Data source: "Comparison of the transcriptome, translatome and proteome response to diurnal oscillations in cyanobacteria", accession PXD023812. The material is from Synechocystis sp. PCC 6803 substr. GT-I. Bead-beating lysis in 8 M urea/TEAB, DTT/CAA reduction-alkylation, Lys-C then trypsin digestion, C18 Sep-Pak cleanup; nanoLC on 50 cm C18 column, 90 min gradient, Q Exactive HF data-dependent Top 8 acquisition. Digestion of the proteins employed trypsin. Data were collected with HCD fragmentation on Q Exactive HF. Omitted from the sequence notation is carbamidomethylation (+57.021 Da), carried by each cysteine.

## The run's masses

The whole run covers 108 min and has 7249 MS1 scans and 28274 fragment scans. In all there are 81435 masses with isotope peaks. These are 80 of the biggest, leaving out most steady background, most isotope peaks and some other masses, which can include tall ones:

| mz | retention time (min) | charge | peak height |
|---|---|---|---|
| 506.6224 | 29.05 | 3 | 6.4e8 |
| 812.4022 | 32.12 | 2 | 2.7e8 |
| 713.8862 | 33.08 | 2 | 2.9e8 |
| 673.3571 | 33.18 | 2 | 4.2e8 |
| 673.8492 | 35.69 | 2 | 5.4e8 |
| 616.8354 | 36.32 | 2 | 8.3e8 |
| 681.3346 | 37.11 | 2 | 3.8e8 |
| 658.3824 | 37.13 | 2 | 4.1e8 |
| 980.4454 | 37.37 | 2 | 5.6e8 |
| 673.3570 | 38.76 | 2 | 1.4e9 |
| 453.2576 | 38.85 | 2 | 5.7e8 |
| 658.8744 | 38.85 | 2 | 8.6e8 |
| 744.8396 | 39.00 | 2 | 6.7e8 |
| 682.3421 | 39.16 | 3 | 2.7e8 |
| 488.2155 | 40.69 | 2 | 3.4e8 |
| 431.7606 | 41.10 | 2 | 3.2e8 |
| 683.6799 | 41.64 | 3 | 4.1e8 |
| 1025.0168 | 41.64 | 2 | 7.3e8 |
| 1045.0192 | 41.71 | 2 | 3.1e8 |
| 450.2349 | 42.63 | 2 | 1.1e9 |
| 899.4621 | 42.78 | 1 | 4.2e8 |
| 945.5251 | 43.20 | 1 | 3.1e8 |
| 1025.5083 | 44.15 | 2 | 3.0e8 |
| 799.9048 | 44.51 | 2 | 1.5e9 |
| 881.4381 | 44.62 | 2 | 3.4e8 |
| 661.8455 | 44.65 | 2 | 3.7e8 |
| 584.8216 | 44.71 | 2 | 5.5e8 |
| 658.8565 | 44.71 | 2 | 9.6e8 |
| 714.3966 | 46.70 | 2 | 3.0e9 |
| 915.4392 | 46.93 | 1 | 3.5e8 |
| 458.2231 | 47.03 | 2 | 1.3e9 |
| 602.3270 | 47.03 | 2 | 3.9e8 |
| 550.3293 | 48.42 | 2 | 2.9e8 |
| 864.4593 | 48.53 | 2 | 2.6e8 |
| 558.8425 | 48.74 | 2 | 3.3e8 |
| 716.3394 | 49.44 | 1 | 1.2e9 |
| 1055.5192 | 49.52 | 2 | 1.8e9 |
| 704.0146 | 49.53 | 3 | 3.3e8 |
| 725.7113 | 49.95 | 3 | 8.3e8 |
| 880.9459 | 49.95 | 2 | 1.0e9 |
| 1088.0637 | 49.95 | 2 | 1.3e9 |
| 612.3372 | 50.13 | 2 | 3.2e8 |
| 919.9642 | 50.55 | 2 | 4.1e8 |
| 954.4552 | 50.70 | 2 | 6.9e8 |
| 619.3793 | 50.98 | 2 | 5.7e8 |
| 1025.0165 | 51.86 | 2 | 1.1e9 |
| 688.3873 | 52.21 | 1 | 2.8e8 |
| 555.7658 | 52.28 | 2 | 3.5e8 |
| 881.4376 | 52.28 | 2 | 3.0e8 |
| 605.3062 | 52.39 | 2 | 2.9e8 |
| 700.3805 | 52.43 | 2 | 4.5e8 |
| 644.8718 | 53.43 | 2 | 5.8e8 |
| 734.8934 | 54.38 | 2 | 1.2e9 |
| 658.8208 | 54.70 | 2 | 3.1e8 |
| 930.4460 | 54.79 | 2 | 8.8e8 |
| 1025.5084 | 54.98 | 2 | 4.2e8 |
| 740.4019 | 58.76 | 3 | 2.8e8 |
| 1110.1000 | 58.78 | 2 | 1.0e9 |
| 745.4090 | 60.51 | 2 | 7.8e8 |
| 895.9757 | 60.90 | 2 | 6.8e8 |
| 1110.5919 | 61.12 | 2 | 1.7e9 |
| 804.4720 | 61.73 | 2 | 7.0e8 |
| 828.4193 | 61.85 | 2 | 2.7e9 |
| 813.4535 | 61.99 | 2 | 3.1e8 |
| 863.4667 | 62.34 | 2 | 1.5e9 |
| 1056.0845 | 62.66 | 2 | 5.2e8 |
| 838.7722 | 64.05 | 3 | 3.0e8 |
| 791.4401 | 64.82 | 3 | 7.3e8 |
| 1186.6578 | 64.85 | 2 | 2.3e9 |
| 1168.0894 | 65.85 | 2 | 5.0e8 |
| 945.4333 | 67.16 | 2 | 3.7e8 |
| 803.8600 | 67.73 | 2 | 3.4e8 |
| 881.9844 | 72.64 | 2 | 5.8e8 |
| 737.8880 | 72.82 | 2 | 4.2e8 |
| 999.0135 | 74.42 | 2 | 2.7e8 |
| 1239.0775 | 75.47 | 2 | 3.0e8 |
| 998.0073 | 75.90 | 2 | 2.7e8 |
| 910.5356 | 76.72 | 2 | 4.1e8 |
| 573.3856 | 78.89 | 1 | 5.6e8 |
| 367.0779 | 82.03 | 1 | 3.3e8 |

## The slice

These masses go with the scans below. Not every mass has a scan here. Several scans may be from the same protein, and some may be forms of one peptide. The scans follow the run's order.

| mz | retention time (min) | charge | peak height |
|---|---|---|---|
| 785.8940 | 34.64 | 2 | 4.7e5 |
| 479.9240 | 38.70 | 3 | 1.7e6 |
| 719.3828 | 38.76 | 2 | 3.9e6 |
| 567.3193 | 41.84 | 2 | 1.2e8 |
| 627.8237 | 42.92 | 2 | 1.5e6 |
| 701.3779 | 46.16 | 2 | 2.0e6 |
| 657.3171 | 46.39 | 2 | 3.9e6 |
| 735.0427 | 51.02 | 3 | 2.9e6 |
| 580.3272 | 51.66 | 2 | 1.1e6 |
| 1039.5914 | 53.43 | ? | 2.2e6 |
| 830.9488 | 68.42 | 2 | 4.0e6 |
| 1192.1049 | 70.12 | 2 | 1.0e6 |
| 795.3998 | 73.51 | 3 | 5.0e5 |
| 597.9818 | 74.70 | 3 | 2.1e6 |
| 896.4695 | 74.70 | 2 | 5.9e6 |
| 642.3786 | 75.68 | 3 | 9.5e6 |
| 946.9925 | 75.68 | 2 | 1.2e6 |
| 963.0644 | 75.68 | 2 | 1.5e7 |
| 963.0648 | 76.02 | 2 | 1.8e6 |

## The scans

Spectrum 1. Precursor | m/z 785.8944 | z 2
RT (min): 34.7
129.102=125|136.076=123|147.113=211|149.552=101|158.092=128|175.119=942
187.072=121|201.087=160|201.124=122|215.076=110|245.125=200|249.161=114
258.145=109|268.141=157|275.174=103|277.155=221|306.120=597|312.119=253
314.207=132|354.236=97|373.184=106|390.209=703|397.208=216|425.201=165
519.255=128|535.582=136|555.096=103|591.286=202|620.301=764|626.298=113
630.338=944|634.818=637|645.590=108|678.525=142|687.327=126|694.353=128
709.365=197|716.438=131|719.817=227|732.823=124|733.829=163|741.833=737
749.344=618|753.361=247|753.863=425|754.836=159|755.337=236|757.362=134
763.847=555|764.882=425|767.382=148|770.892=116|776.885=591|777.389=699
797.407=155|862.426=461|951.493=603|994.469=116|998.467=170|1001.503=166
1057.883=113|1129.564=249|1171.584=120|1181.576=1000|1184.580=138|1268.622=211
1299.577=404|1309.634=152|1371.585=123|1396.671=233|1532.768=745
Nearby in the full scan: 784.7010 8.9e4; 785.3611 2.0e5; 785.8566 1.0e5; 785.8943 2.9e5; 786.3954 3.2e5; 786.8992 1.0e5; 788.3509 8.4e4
Sequence: (-17.03)-QAEIQRLETEQSR
Confidence in the match: confident
Fragment annotation:
158.092,y1-NH3
175.119,y1
201.087,AE internal
245.125,y2-NH3
312.119,b3
373.184,y3-NH3
390.209,y3
397.208,a4
425.201,b4
519.255,y4
591.286,b10++
620.301,y5
630.338,y10++
709.365,b6
749.344,y6
776.885,precursor-H2O++
777.389,precursor-NH3++
862.426,y7
951.493,b8
1001.503,y8-NH3
1129.564,y9-NH3
1181.576,b10
1309.634,b11
1396.671,b12

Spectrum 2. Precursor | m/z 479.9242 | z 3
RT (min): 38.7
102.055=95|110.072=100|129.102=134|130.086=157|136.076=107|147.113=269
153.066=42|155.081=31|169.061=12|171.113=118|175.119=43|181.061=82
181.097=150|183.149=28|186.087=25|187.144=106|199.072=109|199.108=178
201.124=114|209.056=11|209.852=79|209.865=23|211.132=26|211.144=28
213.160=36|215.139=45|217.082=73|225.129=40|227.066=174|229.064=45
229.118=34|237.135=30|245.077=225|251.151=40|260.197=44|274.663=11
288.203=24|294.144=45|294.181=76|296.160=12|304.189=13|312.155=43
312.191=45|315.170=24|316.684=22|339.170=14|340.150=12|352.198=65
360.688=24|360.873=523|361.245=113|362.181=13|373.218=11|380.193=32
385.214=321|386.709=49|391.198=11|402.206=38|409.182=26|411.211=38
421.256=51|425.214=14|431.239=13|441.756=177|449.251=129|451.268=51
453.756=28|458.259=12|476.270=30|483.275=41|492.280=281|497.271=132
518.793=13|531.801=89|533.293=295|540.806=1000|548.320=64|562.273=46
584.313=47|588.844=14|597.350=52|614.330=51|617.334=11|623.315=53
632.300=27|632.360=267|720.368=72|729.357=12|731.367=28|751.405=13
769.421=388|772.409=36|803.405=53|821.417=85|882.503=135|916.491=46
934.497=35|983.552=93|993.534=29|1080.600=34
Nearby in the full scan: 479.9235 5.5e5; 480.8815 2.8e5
Sequence: EDLPTIHVGDTIK
Confidence in the match: confident
Fragment annotation:
102.055,a1
110.072,H immonium
129.102,y1-H2O
130.086,y1-NH3
147.113,y1
171.113,PT-CO internal
181.097,PT-H2O internal
183.149,LP-CO internal
187.144,TI-CO internal
199.108,PT internal
201.124,DL-CO internal
211.144,LP internal
215.139,TI internal
217.082,a2
227.066,b2-H2O
229.118,DL internal
237.135,HV internal
245.077,b2
251.151,IH internal
260.197,y2
294.181,LPT-H2O internal
312.191,LPT internal
316.684,y6++
340.150,b3-H2O
352.198,TIH internal
360.873,y10+++
361.245,y3
385.214,y7++
409.182,HVGD internal
441.756,y8++
449.251,PTIH internal
451.268,TIHV internal
458.259,y4-H2O
476.270,y4
483.275,y9-H2O++
492.280,y9++
531.801,y10-H2O++
533.293,y5
540.806,y10++
548.320,PTIHV internal
597.350,y11++
632.360,y6
751.405,y7-H2O
769.421,y7
882.503,y8
983.552,y9
1080.600,y10

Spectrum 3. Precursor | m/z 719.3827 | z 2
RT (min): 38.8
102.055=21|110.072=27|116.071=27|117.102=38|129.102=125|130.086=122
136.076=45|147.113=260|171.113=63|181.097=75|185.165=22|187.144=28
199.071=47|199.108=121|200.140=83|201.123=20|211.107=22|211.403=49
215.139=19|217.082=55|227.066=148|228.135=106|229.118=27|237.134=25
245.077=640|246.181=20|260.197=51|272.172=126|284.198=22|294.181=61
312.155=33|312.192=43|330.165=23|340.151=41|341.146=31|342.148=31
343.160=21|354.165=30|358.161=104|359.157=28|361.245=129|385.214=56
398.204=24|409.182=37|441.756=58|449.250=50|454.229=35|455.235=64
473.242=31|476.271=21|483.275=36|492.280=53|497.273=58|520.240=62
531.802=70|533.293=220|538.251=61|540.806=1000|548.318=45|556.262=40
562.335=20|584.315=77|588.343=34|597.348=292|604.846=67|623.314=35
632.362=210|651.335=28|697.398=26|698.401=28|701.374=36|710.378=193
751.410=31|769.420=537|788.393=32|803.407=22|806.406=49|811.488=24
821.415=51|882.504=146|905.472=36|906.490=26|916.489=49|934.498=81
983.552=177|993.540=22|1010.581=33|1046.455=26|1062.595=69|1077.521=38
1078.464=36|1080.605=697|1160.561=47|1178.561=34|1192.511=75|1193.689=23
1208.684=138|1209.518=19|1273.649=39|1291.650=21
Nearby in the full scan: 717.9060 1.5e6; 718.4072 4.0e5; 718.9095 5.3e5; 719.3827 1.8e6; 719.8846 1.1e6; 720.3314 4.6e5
The same neutral mass as scan 2, at another charge and at about the same time. Shared peaks include that scan's y7++, y8, y8++, y9, y9++, y10, y10++ and y11++.
Sequence: EDLPTIHVGDTIK
Confidence in the match: confident
Fragment annotation:
102.055,a1
110.072,H immonium
129.102,y1-H2O
130.086,y1-NH3
147.113,y1
171.113,PT-CO internal
181.097,PT-H2O internal
187.144,TI-CO internal
199.108,PT internal
201.123,DL-CO internal
215.139,TI internal
217.082,a2
227.066,b2-H2O
229.118,DL internal
237.134,HV internal
245.077,b2
260.197,y2
294.181,LPT-H2O internal
312.192,LPT internal
330.165,a3
340.151,b3-H2O
358.161,b3
361.245,y3
385.214,y7++
409.182,HVGD internal
441.756,y8++
449.250,PTIH internal
476.271,y4
483.275,y9-H2O++
492.280,y9++
531.802,y10-H2O++
533.293,y5
538.251,b5-H2O
540.806,y10++
548.318,PTIHV internal
556.262,b5
588.343,y11-H2O++
597.348,y11++
632.362,y6
651.335,b6-H2O
710.378,precursor-H2O++
751.410,y7-H2O
769.420,y7
788.393,b7-H2O
806.406,b7
882.504,y8
905.472,b8
983.552,y9
1062.595,y10-H2O
1077.521,b10
1080.605,y10
1160.561,b11-H2O
1178.561,b11
1193.689,y11
1273.649,b12-H2O
1291.650,b12

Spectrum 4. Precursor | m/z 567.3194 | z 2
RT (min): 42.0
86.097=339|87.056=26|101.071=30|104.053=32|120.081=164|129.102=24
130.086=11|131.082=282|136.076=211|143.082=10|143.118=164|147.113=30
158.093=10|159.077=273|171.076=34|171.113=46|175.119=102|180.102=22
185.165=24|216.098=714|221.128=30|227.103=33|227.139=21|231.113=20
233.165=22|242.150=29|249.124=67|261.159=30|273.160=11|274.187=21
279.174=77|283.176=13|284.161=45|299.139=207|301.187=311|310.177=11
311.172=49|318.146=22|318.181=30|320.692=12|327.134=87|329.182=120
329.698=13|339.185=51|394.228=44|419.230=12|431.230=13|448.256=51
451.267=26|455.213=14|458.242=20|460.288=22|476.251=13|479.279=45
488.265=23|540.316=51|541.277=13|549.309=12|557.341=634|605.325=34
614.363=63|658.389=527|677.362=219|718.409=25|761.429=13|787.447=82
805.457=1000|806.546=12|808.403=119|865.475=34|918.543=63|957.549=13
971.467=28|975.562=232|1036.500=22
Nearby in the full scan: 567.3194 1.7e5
Sequence: SAGLFTPSVVR
Confidence in the match: confident
Fragment annotation:
86.097,L/I immonium
120.081,F immonium
131.082,a2
143.118,GL-CO internal
158.093,y1-NH3
159.077,b2
171.113,GL internal
175.119,y1
216.098,b3
221.128,FT-CO internal
231.113,FT-H2O internal
233.165,LF-CO internal
242.150,AGL internal
249.124,FT internal
261.159,LF internal
274.187,y2
279.174,y5++
284.161,PSV internal
301.187,a4
311.172,b4-H2O
318.181,GLF internal
320.692,y6-H2O++
329.182,b4
329.698,y6++
394.228,y7-H2O++
419.230,GLFT internal
448.256,a5
458.242,b5-H2O
460.288,y4
476.251,b5
479.279,y9-H2O++
540.316,y5-NH3
557.341,y5
658.389,y6
787.447,y7-H2O
805.457,y7
918.543,y8
957.549,y9-H2O
975.562,y9

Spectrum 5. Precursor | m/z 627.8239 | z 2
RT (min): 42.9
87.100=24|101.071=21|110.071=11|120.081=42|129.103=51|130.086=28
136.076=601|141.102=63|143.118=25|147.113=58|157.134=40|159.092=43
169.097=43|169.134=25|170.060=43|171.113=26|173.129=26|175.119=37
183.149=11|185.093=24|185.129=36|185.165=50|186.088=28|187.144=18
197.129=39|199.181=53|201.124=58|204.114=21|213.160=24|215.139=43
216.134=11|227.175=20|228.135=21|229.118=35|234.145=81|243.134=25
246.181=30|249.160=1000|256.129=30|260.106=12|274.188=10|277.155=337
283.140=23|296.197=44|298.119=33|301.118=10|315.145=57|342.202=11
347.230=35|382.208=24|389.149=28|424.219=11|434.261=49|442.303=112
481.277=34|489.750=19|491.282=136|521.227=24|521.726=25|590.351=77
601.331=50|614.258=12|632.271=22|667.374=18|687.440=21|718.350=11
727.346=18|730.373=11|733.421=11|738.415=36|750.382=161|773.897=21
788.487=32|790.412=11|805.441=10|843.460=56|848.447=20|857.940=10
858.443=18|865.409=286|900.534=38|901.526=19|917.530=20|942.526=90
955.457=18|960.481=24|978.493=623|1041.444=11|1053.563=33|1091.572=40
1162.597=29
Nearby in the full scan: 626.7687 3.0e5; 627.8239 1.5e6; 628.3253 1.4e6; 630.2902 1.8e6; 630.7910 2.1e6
Sequence: YILDCVGSLSK
Confidence in the match: confident
Fragment annotation:
129.103,y1-H2O
130.086,y1-NH3
136.076,Y immonium
147.113,y1
173.129,SL-CO internal
199.181,IL-CO internal
201.124,SL internal
216.134,y2-H2O
227.175,IL internal
229.118,LD internal
234.145,y2
249.160,a2
260.106,CV internal
277.155,b2
342.202,ILD internal
347.230,y3
389.149,LDC internal
434.261,y4
489.750,y9++
491.282,y5
590.351,y6
750.382,y7
865.409,y8
960.481,y9-H2O
978.493,y9
1091.572,y10

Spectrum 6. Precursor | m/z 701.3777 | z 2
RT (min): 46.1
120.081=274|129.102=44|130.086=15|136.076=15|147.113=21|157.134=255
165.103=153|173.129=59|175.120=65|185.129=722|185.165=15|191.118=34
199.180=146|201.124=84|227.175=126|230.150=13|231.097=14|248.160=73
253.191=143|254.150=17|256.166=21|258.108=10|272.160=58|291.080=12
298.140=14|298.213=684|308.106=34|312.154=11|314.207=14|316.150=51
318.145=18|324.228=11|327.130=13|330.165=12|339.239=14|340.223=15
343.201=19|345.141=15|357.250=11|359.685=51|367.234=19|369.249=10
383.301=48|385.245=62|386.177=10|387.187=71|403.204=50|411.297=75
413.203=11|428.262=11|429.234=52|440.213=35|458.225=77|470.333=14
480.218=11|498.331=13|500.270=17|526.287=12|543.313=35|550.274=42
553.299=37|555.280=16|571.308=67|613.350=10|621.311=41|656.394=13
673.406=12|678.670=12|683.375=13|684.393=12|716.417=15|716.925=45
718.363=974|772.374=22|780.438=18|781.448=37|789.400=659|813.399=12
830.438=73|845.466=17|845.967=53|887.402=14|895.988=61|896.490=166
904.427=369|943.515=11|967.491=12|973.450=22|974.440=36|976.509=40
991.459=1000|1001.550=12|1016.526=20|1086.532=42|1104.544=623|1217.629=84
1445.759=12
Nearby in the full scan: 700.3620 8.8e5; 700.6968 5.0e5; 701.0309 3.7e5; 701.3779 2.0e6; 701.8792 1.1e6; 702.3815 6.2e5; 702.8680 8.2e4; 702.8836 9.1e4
Sequence: ALILSDAPAFNNR
Confidence in the match: confident
Fragment annotation:
120.081,F immonium
157.134,a2
173.129,LS-CO internal
175.120,y1
185.129,b2
199.180,LI-CO internal
201.124,LS internal
227.175,LI internal
298.140,LSD-H2O internal
298.213,b3
314.207,ILS internal
316.150,LSD internal
359.685,y6++
383.301,a4
386.177,y3-NH3
387.187,LSDA internal
403.204,y3
411.297,b4
429.234,ILSD internal
470.333,a5
498.331,b5
550.274,y4
613.350,b6
621.311,y5
656.394,a7
684.393,b7
718.363,y6
772.374,y7-NH3
781.448,b8
789.400,y7
887.402,y8-NH3
904.427,y8
973.450,y9-H2O
974.440,y9-NH3
991.459,y9
1086.532,y10-H2O
1104.544,y10
1217.629,y11

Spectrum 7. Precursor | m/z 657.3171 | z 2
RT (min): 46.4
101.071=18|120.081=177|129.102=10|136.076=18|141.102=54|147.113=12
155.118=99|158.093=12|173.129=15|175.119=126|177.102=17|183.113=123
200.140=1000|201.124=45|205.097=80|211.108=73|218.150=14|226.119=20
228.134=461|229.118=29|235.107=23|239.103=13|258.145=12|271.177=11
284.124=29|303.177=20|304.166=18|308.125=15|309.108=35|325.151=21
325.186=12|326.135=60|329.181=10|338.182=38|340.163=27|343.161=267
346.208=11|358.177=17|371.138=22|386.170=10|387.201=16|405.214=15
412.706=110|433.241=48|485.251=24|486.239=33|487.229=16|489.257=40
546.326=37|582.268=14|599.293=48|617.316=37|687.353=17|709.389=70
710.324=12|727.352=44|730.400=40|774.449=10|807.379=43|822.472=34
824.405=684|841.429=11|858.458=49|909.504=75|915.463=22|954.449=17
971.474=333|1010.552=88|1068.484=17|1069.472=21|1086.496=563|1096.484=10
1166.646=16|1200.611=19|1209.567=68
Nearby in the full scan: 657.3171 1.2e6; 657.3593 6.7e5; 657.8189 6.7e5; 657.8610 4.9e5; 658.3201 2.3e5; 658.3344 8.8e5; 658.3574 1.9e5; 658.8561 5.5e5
Sequence: NIDFPQNFYR
Confidence in the match: confident
Fragment annotation:
101.071,Q immonium
120.081,F immonium
136.076,Y immonium
158.093,y1-NH3
175.119,y1
200.140,a2
201.124,ID-CO internal
211.108,b2-NH3
226.119,PQ internal
228.134,b2
229.118,ID internal
325.151,b3-H2O
326.135,b3-NH3
338.182,y2
340.163,PQN internal
343.161,b3
412.706,y6++
485.251,y3
486.239,y7++
487.229,FPQN internal
582.268,y4-NH3
599.293,y4
710.324,y5-NH3
727.352,y5
807.379,y6-NH3
824.405,y6
954.449,y7-NH3
971.474,y7
1068.484,y8-H2O
1069.472,y8-NH3
1086.496,y8
Probably co-isolated: FGVTSLYLSQAK (2+, m/z 657.36): y1 147.113, b2 205.097, y2 218.150, b3 304.166, y3 346.208, b4 405.214, y4 433.241, y5 546.326, y6 709.389, y7 822.472, y8 909.504, y9 1010.552, y11 1166.646

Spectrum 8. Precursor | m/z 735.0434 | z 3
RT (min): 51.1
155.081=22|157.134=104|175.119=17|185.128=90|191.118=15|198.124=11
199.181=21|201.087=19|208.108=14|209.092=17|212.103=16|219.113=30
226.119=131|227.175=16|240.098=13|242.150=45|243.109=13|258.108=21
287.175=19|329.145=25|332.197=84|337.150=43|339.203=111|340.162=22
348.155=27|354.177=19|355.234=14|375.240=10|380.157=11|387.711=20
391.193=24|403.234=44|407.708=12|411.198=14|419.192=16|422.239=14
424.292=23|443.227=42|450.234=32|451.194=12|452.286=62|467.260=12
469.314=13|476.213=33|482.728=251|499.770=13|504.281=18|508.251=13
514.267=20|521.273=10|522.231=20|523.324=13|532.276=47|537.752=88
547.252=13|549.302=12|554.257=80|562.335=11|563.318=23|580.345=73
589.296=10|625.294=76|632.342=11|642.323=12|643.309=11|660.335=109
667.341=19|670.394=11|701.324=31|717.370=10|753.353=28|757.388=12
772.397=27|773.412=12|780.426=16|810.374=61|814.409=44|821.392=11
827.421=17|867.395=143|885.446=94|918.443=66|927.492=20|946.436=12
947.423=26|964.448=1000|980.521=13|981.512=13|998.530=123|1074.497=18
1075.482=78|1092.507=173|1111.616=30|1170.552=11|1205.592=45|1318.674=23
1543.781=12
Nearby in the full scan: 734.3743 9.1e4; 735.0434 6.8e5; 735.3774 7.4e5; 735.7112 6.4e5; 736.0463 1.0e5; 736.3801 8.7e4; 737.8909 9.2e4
Sequence: ENEATLRLALSAETANWWK
Confidence in the match: leaning
Fragment annotation:
407.708,b7++
499.770,b9++
537.752,y9-H2O++
773.412,y13++
814.409,b7
927.492,b8
980.521,y17++
981.512,b9-NH3
998.530,b9
1074.497,y9-H2O
1075.482,y9-NH3
1092.507,y9
1111.616,b10
1205.592,y10

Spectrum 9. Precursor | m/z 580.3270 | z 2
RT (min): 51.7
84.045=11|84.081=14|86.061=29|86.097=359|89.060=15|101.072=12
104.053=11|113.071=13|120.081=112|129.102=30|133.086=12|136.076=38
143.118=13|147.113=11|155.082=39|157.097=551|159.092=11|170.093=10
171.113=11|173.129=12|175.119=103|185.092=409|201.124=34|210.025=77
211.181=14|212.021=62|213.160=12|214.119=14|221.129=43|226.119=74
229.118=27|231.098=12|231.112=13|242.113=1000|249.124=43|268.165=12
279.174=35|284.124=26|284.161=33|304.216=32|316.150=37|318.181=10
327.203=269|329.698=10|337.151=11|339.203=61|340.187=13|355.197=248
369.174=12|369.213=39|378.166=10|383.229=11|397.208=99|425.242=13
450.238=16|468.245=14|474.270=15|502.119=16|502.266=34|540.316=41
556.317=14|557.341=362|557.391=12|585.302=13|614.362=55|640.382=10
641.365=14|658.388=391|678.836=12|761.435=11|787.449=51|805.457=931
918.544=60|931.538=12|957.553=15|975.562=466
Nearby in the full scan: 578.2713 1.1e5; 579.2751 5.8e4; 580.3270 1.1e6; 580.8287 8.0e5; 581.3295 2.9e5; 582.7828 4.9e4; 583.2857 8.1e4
Against scan 4, this peptide measures about 26.02 Da heavier. Recurring here: that scan's y1, y5, y5++, y6, y6++, y7, y8 and y9. Shifted by that mass: that scan's b2 to 185.092, b3 to 242.113, b4 to 355.197, b5 to 502.266.
Sequence: (+26.02)-SAGLFTPSVVR
Confidence in the match: leaning
Fragment annotation:
86.061,a1
86.097,L/I immonium
120.081,F immonium
143.118,GL-CO internal
157.097,a2
171.113,GL internal
175.119,y1
185.092,b2
214.119,a3
221.129,FT-CO internal
231.112,FT-H2O internal
242.113,b3
249.124,FT internal
279.174,y5++
284.161,PSV internal
318.181,GLF internal
327.203,a4
329.698,y6++
355.197,b4
383.229,PSVV internal
474.270,a5
502.266,b5
540.316,y5-NH3
557.341,y5
585.302,b6-H2O
640.382,y6-H2O
641.365,y6-NH3
658.388,y6
787.449,y7-H2O
805.457,y7
918.544,y8
957.553,y9-H2O
975.562,y9

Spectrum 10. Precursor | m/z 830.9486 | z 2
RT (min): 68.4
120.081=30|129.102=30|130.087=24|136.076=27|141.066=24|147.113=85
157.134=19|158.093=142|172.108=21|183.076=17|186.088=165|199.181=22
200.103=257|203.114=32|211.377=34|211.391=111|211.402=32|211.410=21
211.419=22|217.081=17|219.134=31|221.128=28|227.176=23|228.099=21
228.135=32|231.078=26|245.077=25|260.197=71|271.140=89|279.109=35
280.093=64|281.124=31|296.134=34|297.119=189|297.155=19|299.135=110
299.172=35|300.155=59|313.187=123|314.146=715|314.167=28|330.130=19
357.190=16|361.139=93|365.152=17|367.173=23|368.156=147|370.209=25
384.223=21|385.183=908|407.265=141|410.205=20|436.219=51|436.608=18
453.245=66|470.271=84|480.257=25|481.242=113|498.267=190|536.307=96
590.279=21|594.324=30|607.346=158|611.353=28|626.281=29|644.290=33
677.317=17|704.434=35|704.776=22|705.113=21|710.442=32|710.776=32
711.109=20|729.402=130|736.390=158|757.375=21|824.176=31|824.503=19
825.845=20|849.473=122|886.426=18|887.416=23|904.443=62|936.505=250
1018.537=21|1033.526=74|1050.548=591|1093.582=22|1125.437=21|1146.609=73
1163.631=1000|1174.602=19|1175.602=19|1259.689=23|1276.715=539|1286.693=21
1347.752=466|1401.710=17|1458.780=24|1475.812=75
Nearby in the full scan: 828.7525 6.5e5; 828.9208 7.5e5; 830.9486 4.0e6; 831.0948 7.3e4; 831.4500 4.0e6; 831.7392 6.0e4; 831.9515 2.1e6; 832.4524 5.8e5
Sequence: NAQAIINSIEAEFLK
Confidence in the match: confident
Fragment annotation:
120.081,F immonium
129.102,y1-H2O
130.087,y1-NH3
147.113,y1
158.093,a2
172.108,AQ-CO internal
186.088,b2
199.181,II-CO internal
200.103,AQ internal
227.176,II internal
228.135,IN internal
260.197,y2
271.140,AQA internal
296.134,b3-H2O
297.119,b3-NH3
313.187,QAI internal
314.146,b3
330.130,EAE internal
357.190,a4
367.173,b4-H2O
368.156,b4-NH3
384.223,AQAI internal
385.183,b4
407.265,y3
470.271,a5
480.257,b5-H2O
481.242,b5-NH3
498.267,b5
536.307,y4
594.324,b6-NH3
607.346,y5
611.353,b6
729.402,y13-H2O++
736.390,y6
849.473,y7
936.505,y8
1033.526,y9-NH3
1050.548,y9
1146.609,y10-NH3
1163.631,y10
1259.689,y11-NH3
1276.715,y11
1347.752,y12
1401.710,b13
1458.780,y13-NH3
1475.812,y13

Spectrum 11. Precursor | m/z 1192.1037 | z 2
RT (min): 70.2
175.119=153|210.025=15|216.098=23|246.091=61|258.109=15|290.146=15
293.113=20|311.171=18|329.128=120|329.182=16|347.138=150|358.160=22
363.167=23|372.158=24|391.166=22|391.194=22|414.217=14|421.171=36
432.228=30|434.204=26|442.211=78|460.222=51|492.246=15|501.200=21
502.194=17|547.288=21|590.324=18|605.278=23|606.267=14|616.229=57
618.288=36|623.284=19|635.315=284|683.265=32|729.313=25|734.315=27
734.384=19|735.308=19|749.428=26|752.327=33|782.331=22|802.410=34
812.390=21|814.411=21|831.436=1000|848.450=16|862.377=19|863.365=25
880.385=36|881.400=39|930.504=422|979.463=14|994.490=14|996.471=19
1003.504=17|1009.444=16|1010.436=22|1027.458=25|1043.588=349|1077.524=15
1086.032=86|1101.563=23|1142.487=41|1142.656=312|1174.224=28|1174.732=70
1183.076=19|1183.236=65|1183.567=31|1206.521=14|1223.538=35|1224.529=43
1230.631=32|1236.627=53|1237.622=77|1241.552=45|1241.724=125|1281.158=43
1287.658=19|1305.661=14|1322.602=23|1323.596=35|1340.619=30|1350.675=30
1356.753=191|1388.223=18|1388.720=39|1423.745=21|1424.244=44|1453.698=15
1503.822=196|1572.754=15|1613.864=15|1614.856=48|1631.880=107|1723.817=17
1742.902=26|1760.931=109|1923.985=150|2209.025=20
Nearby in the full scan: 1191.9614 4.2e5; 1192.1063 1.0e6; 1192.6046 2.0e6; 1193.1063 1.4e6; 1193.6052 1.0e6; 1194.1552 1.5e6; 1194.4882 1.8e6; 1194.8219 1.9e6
Sequence: MNTIYEQFDVVIVPVPFTDR
Confidence in the match: confident
Fragment annotation:
175.119,y1
216.098,NT internal
246.091,b2
258.109,EQ internal
290.146,y2
293.113,YE internal
311.171,NTI-H2O internal
329.128,b3-H2O
329.182,NTI internal
347.138,b3
391.194,y3
421.171,YEQ internal
432.228,a4
442.211,b4-H2O
460.222,b4
492.246,NTIY internal
605.278,b5-H2O
618.288,y5-NH3
623.284,b5
635.315,y5
734.315,b6-H2O
734.384,y6
735.308,b6-NH3
752.327,b6
814.411,y7-NH3
831.436,y7
862.377,b7-H2O
863.365,b7-NH3
880.385,b7
930.504,y8
1009.444,b8-H2O
1010.436,b8-NH3
1027.458,b8
1043.588,y9
1142.487,b9
1142.656,y10
1223.538,b10-H2O
1224.529,b10-NH3
1241.552,b10
1241.724,y11
1322.602,b11-H2O
1323.596,b11-NH3
1340.619,b11
1356.753,y12
1453.698,b12
1503.822,y13
1613.864,y14-H2O
1614.856,y14-NH3
1631.880,y14
1742.902,y15-H2O
1760.931,y15
1923.985,y16

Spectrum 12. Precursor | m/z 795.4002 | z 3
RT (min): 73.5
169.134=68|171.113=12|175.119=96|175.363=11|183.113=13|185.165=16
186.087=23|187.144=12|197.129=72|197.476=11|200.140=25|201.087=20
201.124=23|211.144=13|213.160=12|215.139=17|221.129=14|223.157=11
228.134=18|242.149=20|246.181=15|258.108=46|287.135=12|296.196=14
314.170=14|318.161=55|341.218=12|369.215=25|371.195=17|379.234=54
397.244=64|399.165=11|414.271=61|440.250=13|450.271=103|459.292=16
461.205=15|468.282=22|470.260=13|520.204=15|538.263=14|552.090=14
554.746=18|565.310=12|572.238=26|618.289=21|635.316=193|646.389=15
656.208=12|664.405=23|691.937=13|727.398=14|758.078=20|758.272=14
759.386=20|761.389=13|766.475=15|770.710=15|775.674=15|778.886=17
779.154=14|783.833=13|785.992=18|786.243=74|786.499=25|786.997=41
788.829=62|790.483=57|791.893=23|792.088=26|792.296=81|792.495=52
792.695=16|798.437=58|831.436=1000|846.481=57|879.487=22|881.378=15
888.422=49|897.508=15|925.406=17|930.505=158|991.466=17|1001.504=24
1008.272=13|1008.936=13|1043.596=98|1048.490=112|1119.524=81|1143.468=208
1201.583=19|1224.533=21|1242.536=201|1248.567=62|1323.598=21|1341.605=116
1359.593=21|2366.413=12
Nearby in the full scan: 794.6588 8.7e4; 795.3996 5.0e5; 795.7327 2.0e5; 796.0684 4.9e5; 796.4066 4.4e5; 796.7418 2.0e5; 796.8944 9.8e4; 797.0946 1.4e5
Compared with scan 11, the neutral mass is about 0.99 Da heavier. The peaks in common include that scan's y1, y5, y7, y8 and y9. Moved by the same mass: that scan's b4 to 461.205, b7 to 881.378, b9 to 1143.468, b10 to 1242.536, b11 to 1341.605.
Sequence: MN(+0.98)TIYEQFDVVIVPVPFTDR
Confidence in the match: fairly confident
Fragment annotation:
169.134,VP-CO internal
175.119,y1
185.165,VI-CO internal
187.144,TI-CO internal
197.129,VP internal
213.160,VI internal
215.139,TI internal
258.108,EQ internal
296.196,VPV internal
314.170,DVV internal
318.161,y5++
461.205,b4
520.204,EQFD internal
538.263,y4
618.289,y5-NH3
635.316,y5
831.436,y7
881.378,b7
930.505,y8
1043.596,y9
1143.468,b9
1224.533,b10-H2O
1242.536,b10
1323.598,b11-H2O
1341.605,b11

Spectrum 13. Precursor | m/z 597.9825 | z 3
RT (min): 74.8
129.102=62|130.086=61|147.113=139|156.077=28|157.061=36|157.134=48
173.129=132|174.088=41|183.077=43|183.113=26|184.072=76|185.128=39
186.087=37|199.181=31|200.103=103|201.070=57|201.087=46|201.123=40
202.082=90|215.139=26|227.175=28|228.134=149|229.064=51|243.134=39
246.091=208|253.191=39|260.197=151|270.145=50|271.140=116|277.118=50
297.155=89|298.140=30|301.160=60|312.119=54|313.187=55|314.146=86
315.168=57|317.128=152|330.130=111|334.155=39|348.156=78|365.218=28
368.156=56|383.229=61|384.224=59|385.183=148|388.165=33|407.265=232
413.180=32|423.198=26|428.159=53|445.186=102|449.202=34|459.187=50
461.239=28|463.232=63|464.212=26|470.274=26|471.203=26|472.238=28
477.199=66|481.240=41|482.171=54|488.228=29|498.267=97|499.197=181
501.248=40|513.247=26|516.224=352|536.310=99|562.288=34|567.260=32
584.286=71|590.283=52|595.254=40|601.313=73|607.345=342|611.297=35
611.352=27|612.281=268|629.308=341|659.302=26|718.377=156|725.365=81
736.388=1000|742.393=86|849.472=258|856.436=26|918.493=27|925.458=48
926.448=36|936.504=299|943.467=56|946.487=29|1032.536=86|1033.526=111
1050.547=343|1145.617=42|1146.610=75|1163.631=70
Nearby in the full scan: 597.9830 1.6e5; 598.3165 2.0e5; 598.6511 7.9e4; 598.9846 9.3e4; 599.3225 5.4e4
Against scan 10, the neutral mass is about 131.04 Da heavier. Shared peaks include that scan's y3, y4, y5, y6, y7, y8, y9 and y10. Shifted by that mass: scan 10's b2 to 317.128 (b3 here), b3 to 445.186 (b4 here), b4 to 516.224 (b5 here), b5 to 629.308 (b6 here), b6 to 742.393 (b7 here).
Sequence: MNAQAIINSIEAEFLK
Confidence in the match: confident
Fragment annotation:
129.102,y1-H2O
130.086,y1-NH3
147.113,y1
157.134,AI-CO internal
173.129,SI-CO internal
174.088,NS-CO internal
183.077,EA-H2O internal
183.113,SI-H2O internal
184.072,NS-H2O internal
185.128,AI internal
186.087,NA internal
199.181,II-CO internal
200.103,AQ internal
201.087,EA internal
201.123,SI internal
202.082,NS internal
215.139,IE-CO internal
227.175,II internal
228.134,IN internal
229.064,b2-NH3
243.134,IE internal
246.091,b2
260.197,y2
271.140,AQA internal
277.118,EF internal
297.155,INS-H2O internal
312.119,EAE-H2O internal
313.187,QAI internal
314.146,NAQ internal
315.168,INS internal
317.128,b3
330.130,EAE internal
348.156,AEF internal
384.224,AQAI internal
385.183,NAQA internal
407.265,y3
428.159,b4-NH3
445.186,b4
461.239,AEFL internal
477.199,EAEF internal
488.228,a5
499.197,b5-NH3
516.224,b5
536.310,y4
601.313,a6
607.345,y5
611.297,b6-H2O
612.281,b6-NH3
629.308,b6
718.377,y6-H2O
725.365,b7-NH3
736.388,y6
742.393,b7
849.472,y7
856.436,b8
918.493,y8-H2O
925.458,b9-H2O
926.448,b9-NH3
936.504,y8
943.467,b9
1032.536,y9-H2O
1033.526,y9-NH3
1050.547,y9
1145.617,y10-H2O
1146.610,y10-NH3
1163.631,y10

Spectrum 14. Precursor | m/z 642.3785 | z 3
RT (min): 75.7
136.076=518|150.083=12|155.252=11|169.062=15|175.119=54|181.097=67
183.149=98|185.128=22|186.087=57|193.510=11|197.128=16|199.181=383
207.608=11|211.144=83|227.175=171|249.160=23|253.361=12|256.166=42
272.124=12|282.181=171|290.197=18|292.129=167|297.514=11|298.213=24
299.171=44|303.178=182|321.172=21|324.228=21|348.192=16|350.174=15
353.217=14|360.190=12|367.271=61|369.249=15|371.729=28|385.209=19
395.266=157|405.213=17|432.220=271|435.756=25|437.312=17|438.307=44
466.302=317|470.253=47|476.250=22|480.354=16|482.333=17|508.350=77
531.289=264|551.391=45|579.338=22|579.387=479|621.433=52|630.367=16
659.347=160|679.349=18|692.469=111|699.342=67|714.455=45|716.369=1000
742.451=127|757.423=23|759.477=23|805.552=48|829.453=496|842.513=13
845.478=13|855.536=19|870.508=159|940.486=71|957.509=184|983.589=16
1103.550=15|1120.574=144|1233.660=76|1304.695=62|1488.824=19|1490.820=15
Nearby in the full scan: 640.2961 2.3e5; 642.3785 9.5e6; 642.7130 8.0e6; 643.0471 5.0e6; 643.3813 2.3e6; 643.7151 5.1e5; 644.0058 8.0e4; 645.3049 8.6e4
Sequence: LLPLALALYQLGQVEGAR
Confidence in the match: confident
Fragment annotation:
136.076,Y immonium
175.119,y1
183.149,LP-CO internal
185.128,LA internal
186.087,GQ internal
199.181,a2
207.608,y4-H2O++
211.144,LP internal
227.175,b2
256.166,ALA internal
282.181,PLA internal
292.129,YQ internal
298.213,LAL internal
299.171,QLG internal
303.178,y3
321.172,y6-H2O++
324.228,b3
348.192,ALY internal
350.174,y7-NH3++
369.249,LALA internal
395.266,LPLA internal
405.213,LYQ internal
432.220,y4
437.312,b4
466.302,PLALA internal
470.253,y9-H2O++
476.250,ALYQ internal
480.354,a5
508.350,b5
531.289,y5
579.387,PLALAL internal
621.433,b6
659.347,y6
692.469,b7
699.342,y7-NH3
716.369,y7
805.552,b8
829.453,y8
940.486,y9-NH3
957.509,y9
1103.550,y10-NH3
1120.574,y10
1233.660,y11
1304.695,y12
1488.824,y14

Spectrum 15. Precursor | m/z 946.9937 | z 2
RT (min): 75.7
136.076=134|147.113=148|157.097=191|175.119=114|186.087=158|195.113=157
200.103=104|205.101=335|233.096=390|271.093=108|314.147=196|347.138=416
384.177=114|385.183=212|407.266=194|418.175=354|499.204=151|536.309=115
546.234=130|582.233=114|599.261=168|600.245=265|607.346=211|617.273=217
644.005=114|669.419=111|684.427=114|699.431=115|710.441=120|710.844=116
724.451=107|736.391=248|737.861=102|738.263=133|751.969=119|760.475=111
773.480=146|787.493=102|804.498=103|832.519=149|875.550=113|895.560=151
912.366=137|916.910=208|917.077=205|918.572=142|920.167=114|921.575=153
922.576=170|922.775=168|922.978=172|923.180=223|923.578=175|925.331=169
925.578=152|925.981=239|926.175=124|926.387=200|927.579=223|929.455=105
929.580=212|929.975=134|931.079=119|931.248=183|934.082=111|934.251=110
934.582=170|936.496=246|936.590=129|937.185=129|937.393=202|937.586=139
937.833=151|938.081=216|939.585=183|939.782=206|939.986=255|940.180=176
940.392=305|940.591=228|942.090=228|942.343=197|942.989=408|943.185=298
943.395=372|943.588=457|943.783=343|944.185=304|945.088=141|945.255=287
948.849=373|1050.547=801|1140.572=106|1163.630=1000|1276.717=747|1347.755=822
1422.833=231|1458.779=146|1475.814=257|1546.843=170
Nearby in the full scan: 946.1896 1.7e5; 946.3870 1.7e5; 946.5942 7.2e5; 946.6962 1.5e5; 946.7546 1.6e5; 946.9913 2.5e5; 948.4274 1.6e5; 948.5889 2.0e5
Compared with scan 13, the neutral mass is about 101.05 Da heavier. Shared peaks include scan 13's y1, y3, y4, y5, y6, y8, y9 and y10. Moved by the same mass: scan 13's b2 to 347.138 (b3 here), b3 to 418.175 (b4 here), b4 to 546.234 (b5 here), b5 to 617.273 (b6 here).
Sequence: TMNAQAIINSIEAEFLK
Confidence in the match: confident
Fragment annotation:
147.113,y1
205.101,a2
233.096,b2
314.147,NAQ internal
347.138,b3
385.183,NAQA internal
407.266,y3
418.175,b4
536.309,y4
546.234,b5
599.261,b6-H2O
600.245,b6-NH3
607.346,y5
617.273,b6
736.391,y6
936.496,y8
1050.547,y9
1140.572,b11-NH3
1163.630,y10
1276.717,y11
1347.755,y12
1458.779,y13-NH3
1475.814,y13
1546.843,y14

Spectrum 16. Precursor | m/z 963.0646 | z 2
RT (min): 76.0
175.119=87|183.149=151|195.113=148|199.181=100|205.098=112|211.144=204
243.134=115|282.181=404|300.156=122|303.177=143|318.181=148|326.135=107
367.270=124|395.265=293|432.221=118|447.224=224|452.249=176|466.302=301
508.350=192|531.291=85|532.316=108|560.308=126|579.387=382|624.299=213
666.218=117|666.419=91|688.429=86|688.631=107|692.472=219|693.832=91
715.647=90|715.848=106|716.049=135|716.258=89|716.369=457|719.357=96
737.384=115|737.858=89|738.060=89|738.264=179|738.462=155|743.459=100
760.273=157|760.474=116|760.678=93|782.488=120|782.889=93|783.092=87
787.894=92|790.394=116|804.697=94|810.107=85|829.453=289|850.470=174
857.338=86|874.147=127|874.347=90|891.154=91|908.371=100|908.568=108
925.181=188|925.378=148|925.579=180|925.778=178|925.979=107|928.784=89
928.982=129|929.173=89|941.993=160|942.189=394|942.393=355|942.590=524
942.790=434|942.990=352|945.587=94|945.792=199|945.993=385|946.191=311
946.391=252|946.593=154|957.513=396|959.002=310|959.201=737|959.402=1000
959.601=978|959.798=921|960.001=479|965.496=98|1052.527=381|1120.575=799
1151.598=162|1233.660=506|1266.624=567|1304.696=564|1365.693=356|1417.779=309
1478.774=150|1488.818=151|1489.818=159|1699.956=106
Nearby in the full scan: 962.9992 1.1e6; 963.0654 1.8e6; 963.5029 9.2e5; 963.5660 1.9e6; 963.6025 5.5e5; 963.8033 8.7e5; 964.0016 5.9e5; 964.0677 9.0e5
Same neutral mass as scan 14, in a different charge state and at about the same time. The peaks in common include scan 14's y5, y7, y8, y9, y10, y11, y12 and y14.
Sequence: LLPLALALYQLGQVEGAR
Confidence in the match: confident
Fragment annotation:
175.119,y1
199.181,a2
303.177,y3
432.221,y4
508.350,b5
531.291,y5
692.472,b7
716.369,y7
829.453,y8
957.513,y9
1120.575,y10
1233.660,y11
1304.696,y12
1417.779,y13
1488.818,y14
1489.818,y14 isotope

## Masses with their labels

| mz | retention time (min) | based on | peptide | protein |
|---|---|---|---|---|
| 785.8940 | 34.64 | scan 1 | (-17.03)-QAEIQRLETEQSR | hlyD |
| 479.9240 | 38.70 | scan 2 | EDLPTIHVGDTIK | rplS |
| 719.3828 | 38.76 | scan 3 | EDLPTIHVGDTIK | rplS |
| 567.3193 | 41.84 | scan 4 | SAGLFTPSVVR | Sll1130 protein (P73488) |
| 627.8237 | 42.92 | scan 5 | YILDCVGSLSK | Sll1130 protein (P73488) |
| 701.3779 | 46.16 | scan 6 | ALILSDAPAFNNR | Sll1130 protein (P73488) |
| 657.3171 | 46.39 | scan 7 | NIDFPQNFYR | Slr0038 protein (Q55457) |
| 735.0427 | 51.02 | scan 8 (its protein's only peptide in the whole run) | ENEATLRLALSAETANWWK (uncertain) | histidine kinase (Q55955), if the peptide is right (rests on one peptide) |
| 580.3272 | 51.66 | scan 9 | (+26.02)-SAGLFTPSVVR (uncertain) | Sll1130 protein (P73488), if the peptide is right |
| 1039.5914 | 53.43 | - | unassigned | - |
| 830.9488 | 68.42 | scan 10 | NAQAIINSIEAEFLK | rplS |
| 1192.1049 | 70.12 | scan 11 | MNTIYEQFDVVIVPVPFTDR | Sll1130 protein (P73488) |
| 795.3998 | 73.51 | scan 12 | MN(+0.98)TIYEQFDVVIVPVPFTDR | Sll1130 protein (P73488) |
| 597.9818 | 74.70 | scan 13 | MNAQAIINSIEAEFLK | rplS |
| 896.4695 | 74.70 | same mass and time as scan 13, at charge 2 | MNAQAIINSIEAEFLK | rplS |
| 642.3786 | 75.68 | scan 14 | LLPLALALYQLGQVEGAR | Slr0038 protein (Q55457) |
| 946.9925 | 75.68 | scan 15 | TMNAQAIINSIEAEFLK | rplS |
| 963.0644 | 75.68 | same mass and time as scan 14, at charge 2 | LLPLALALYQLGQVEGAR | Slr0038 protein (Q55457) |
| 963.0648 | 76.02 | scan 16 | LLPLALALYQLGQVEGAR | Slr0038 protein (Q55457) |

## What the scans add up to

- Scans 2, 3, 10, 13 and 15: 4 peptides of Large ribosomal subunit protein bL19 (rplS, P36239). These scans cover residues 2-31 of its 122 residues.
- Scans 4, 5, 6, 11 and 12: 4 peptides of Sll1130 protein (sll1130, P73488). These scans cover residues 1-20, 28-40, 68-78 and 88-98 of its 115 residues. Scan 9 may belong here too.
- Scans 7, 14 and 16: 2 peptides of Slr0038 protein (slr0038, Q55457). These scans cover residues 32-49 and 112-121 of its 132 residues.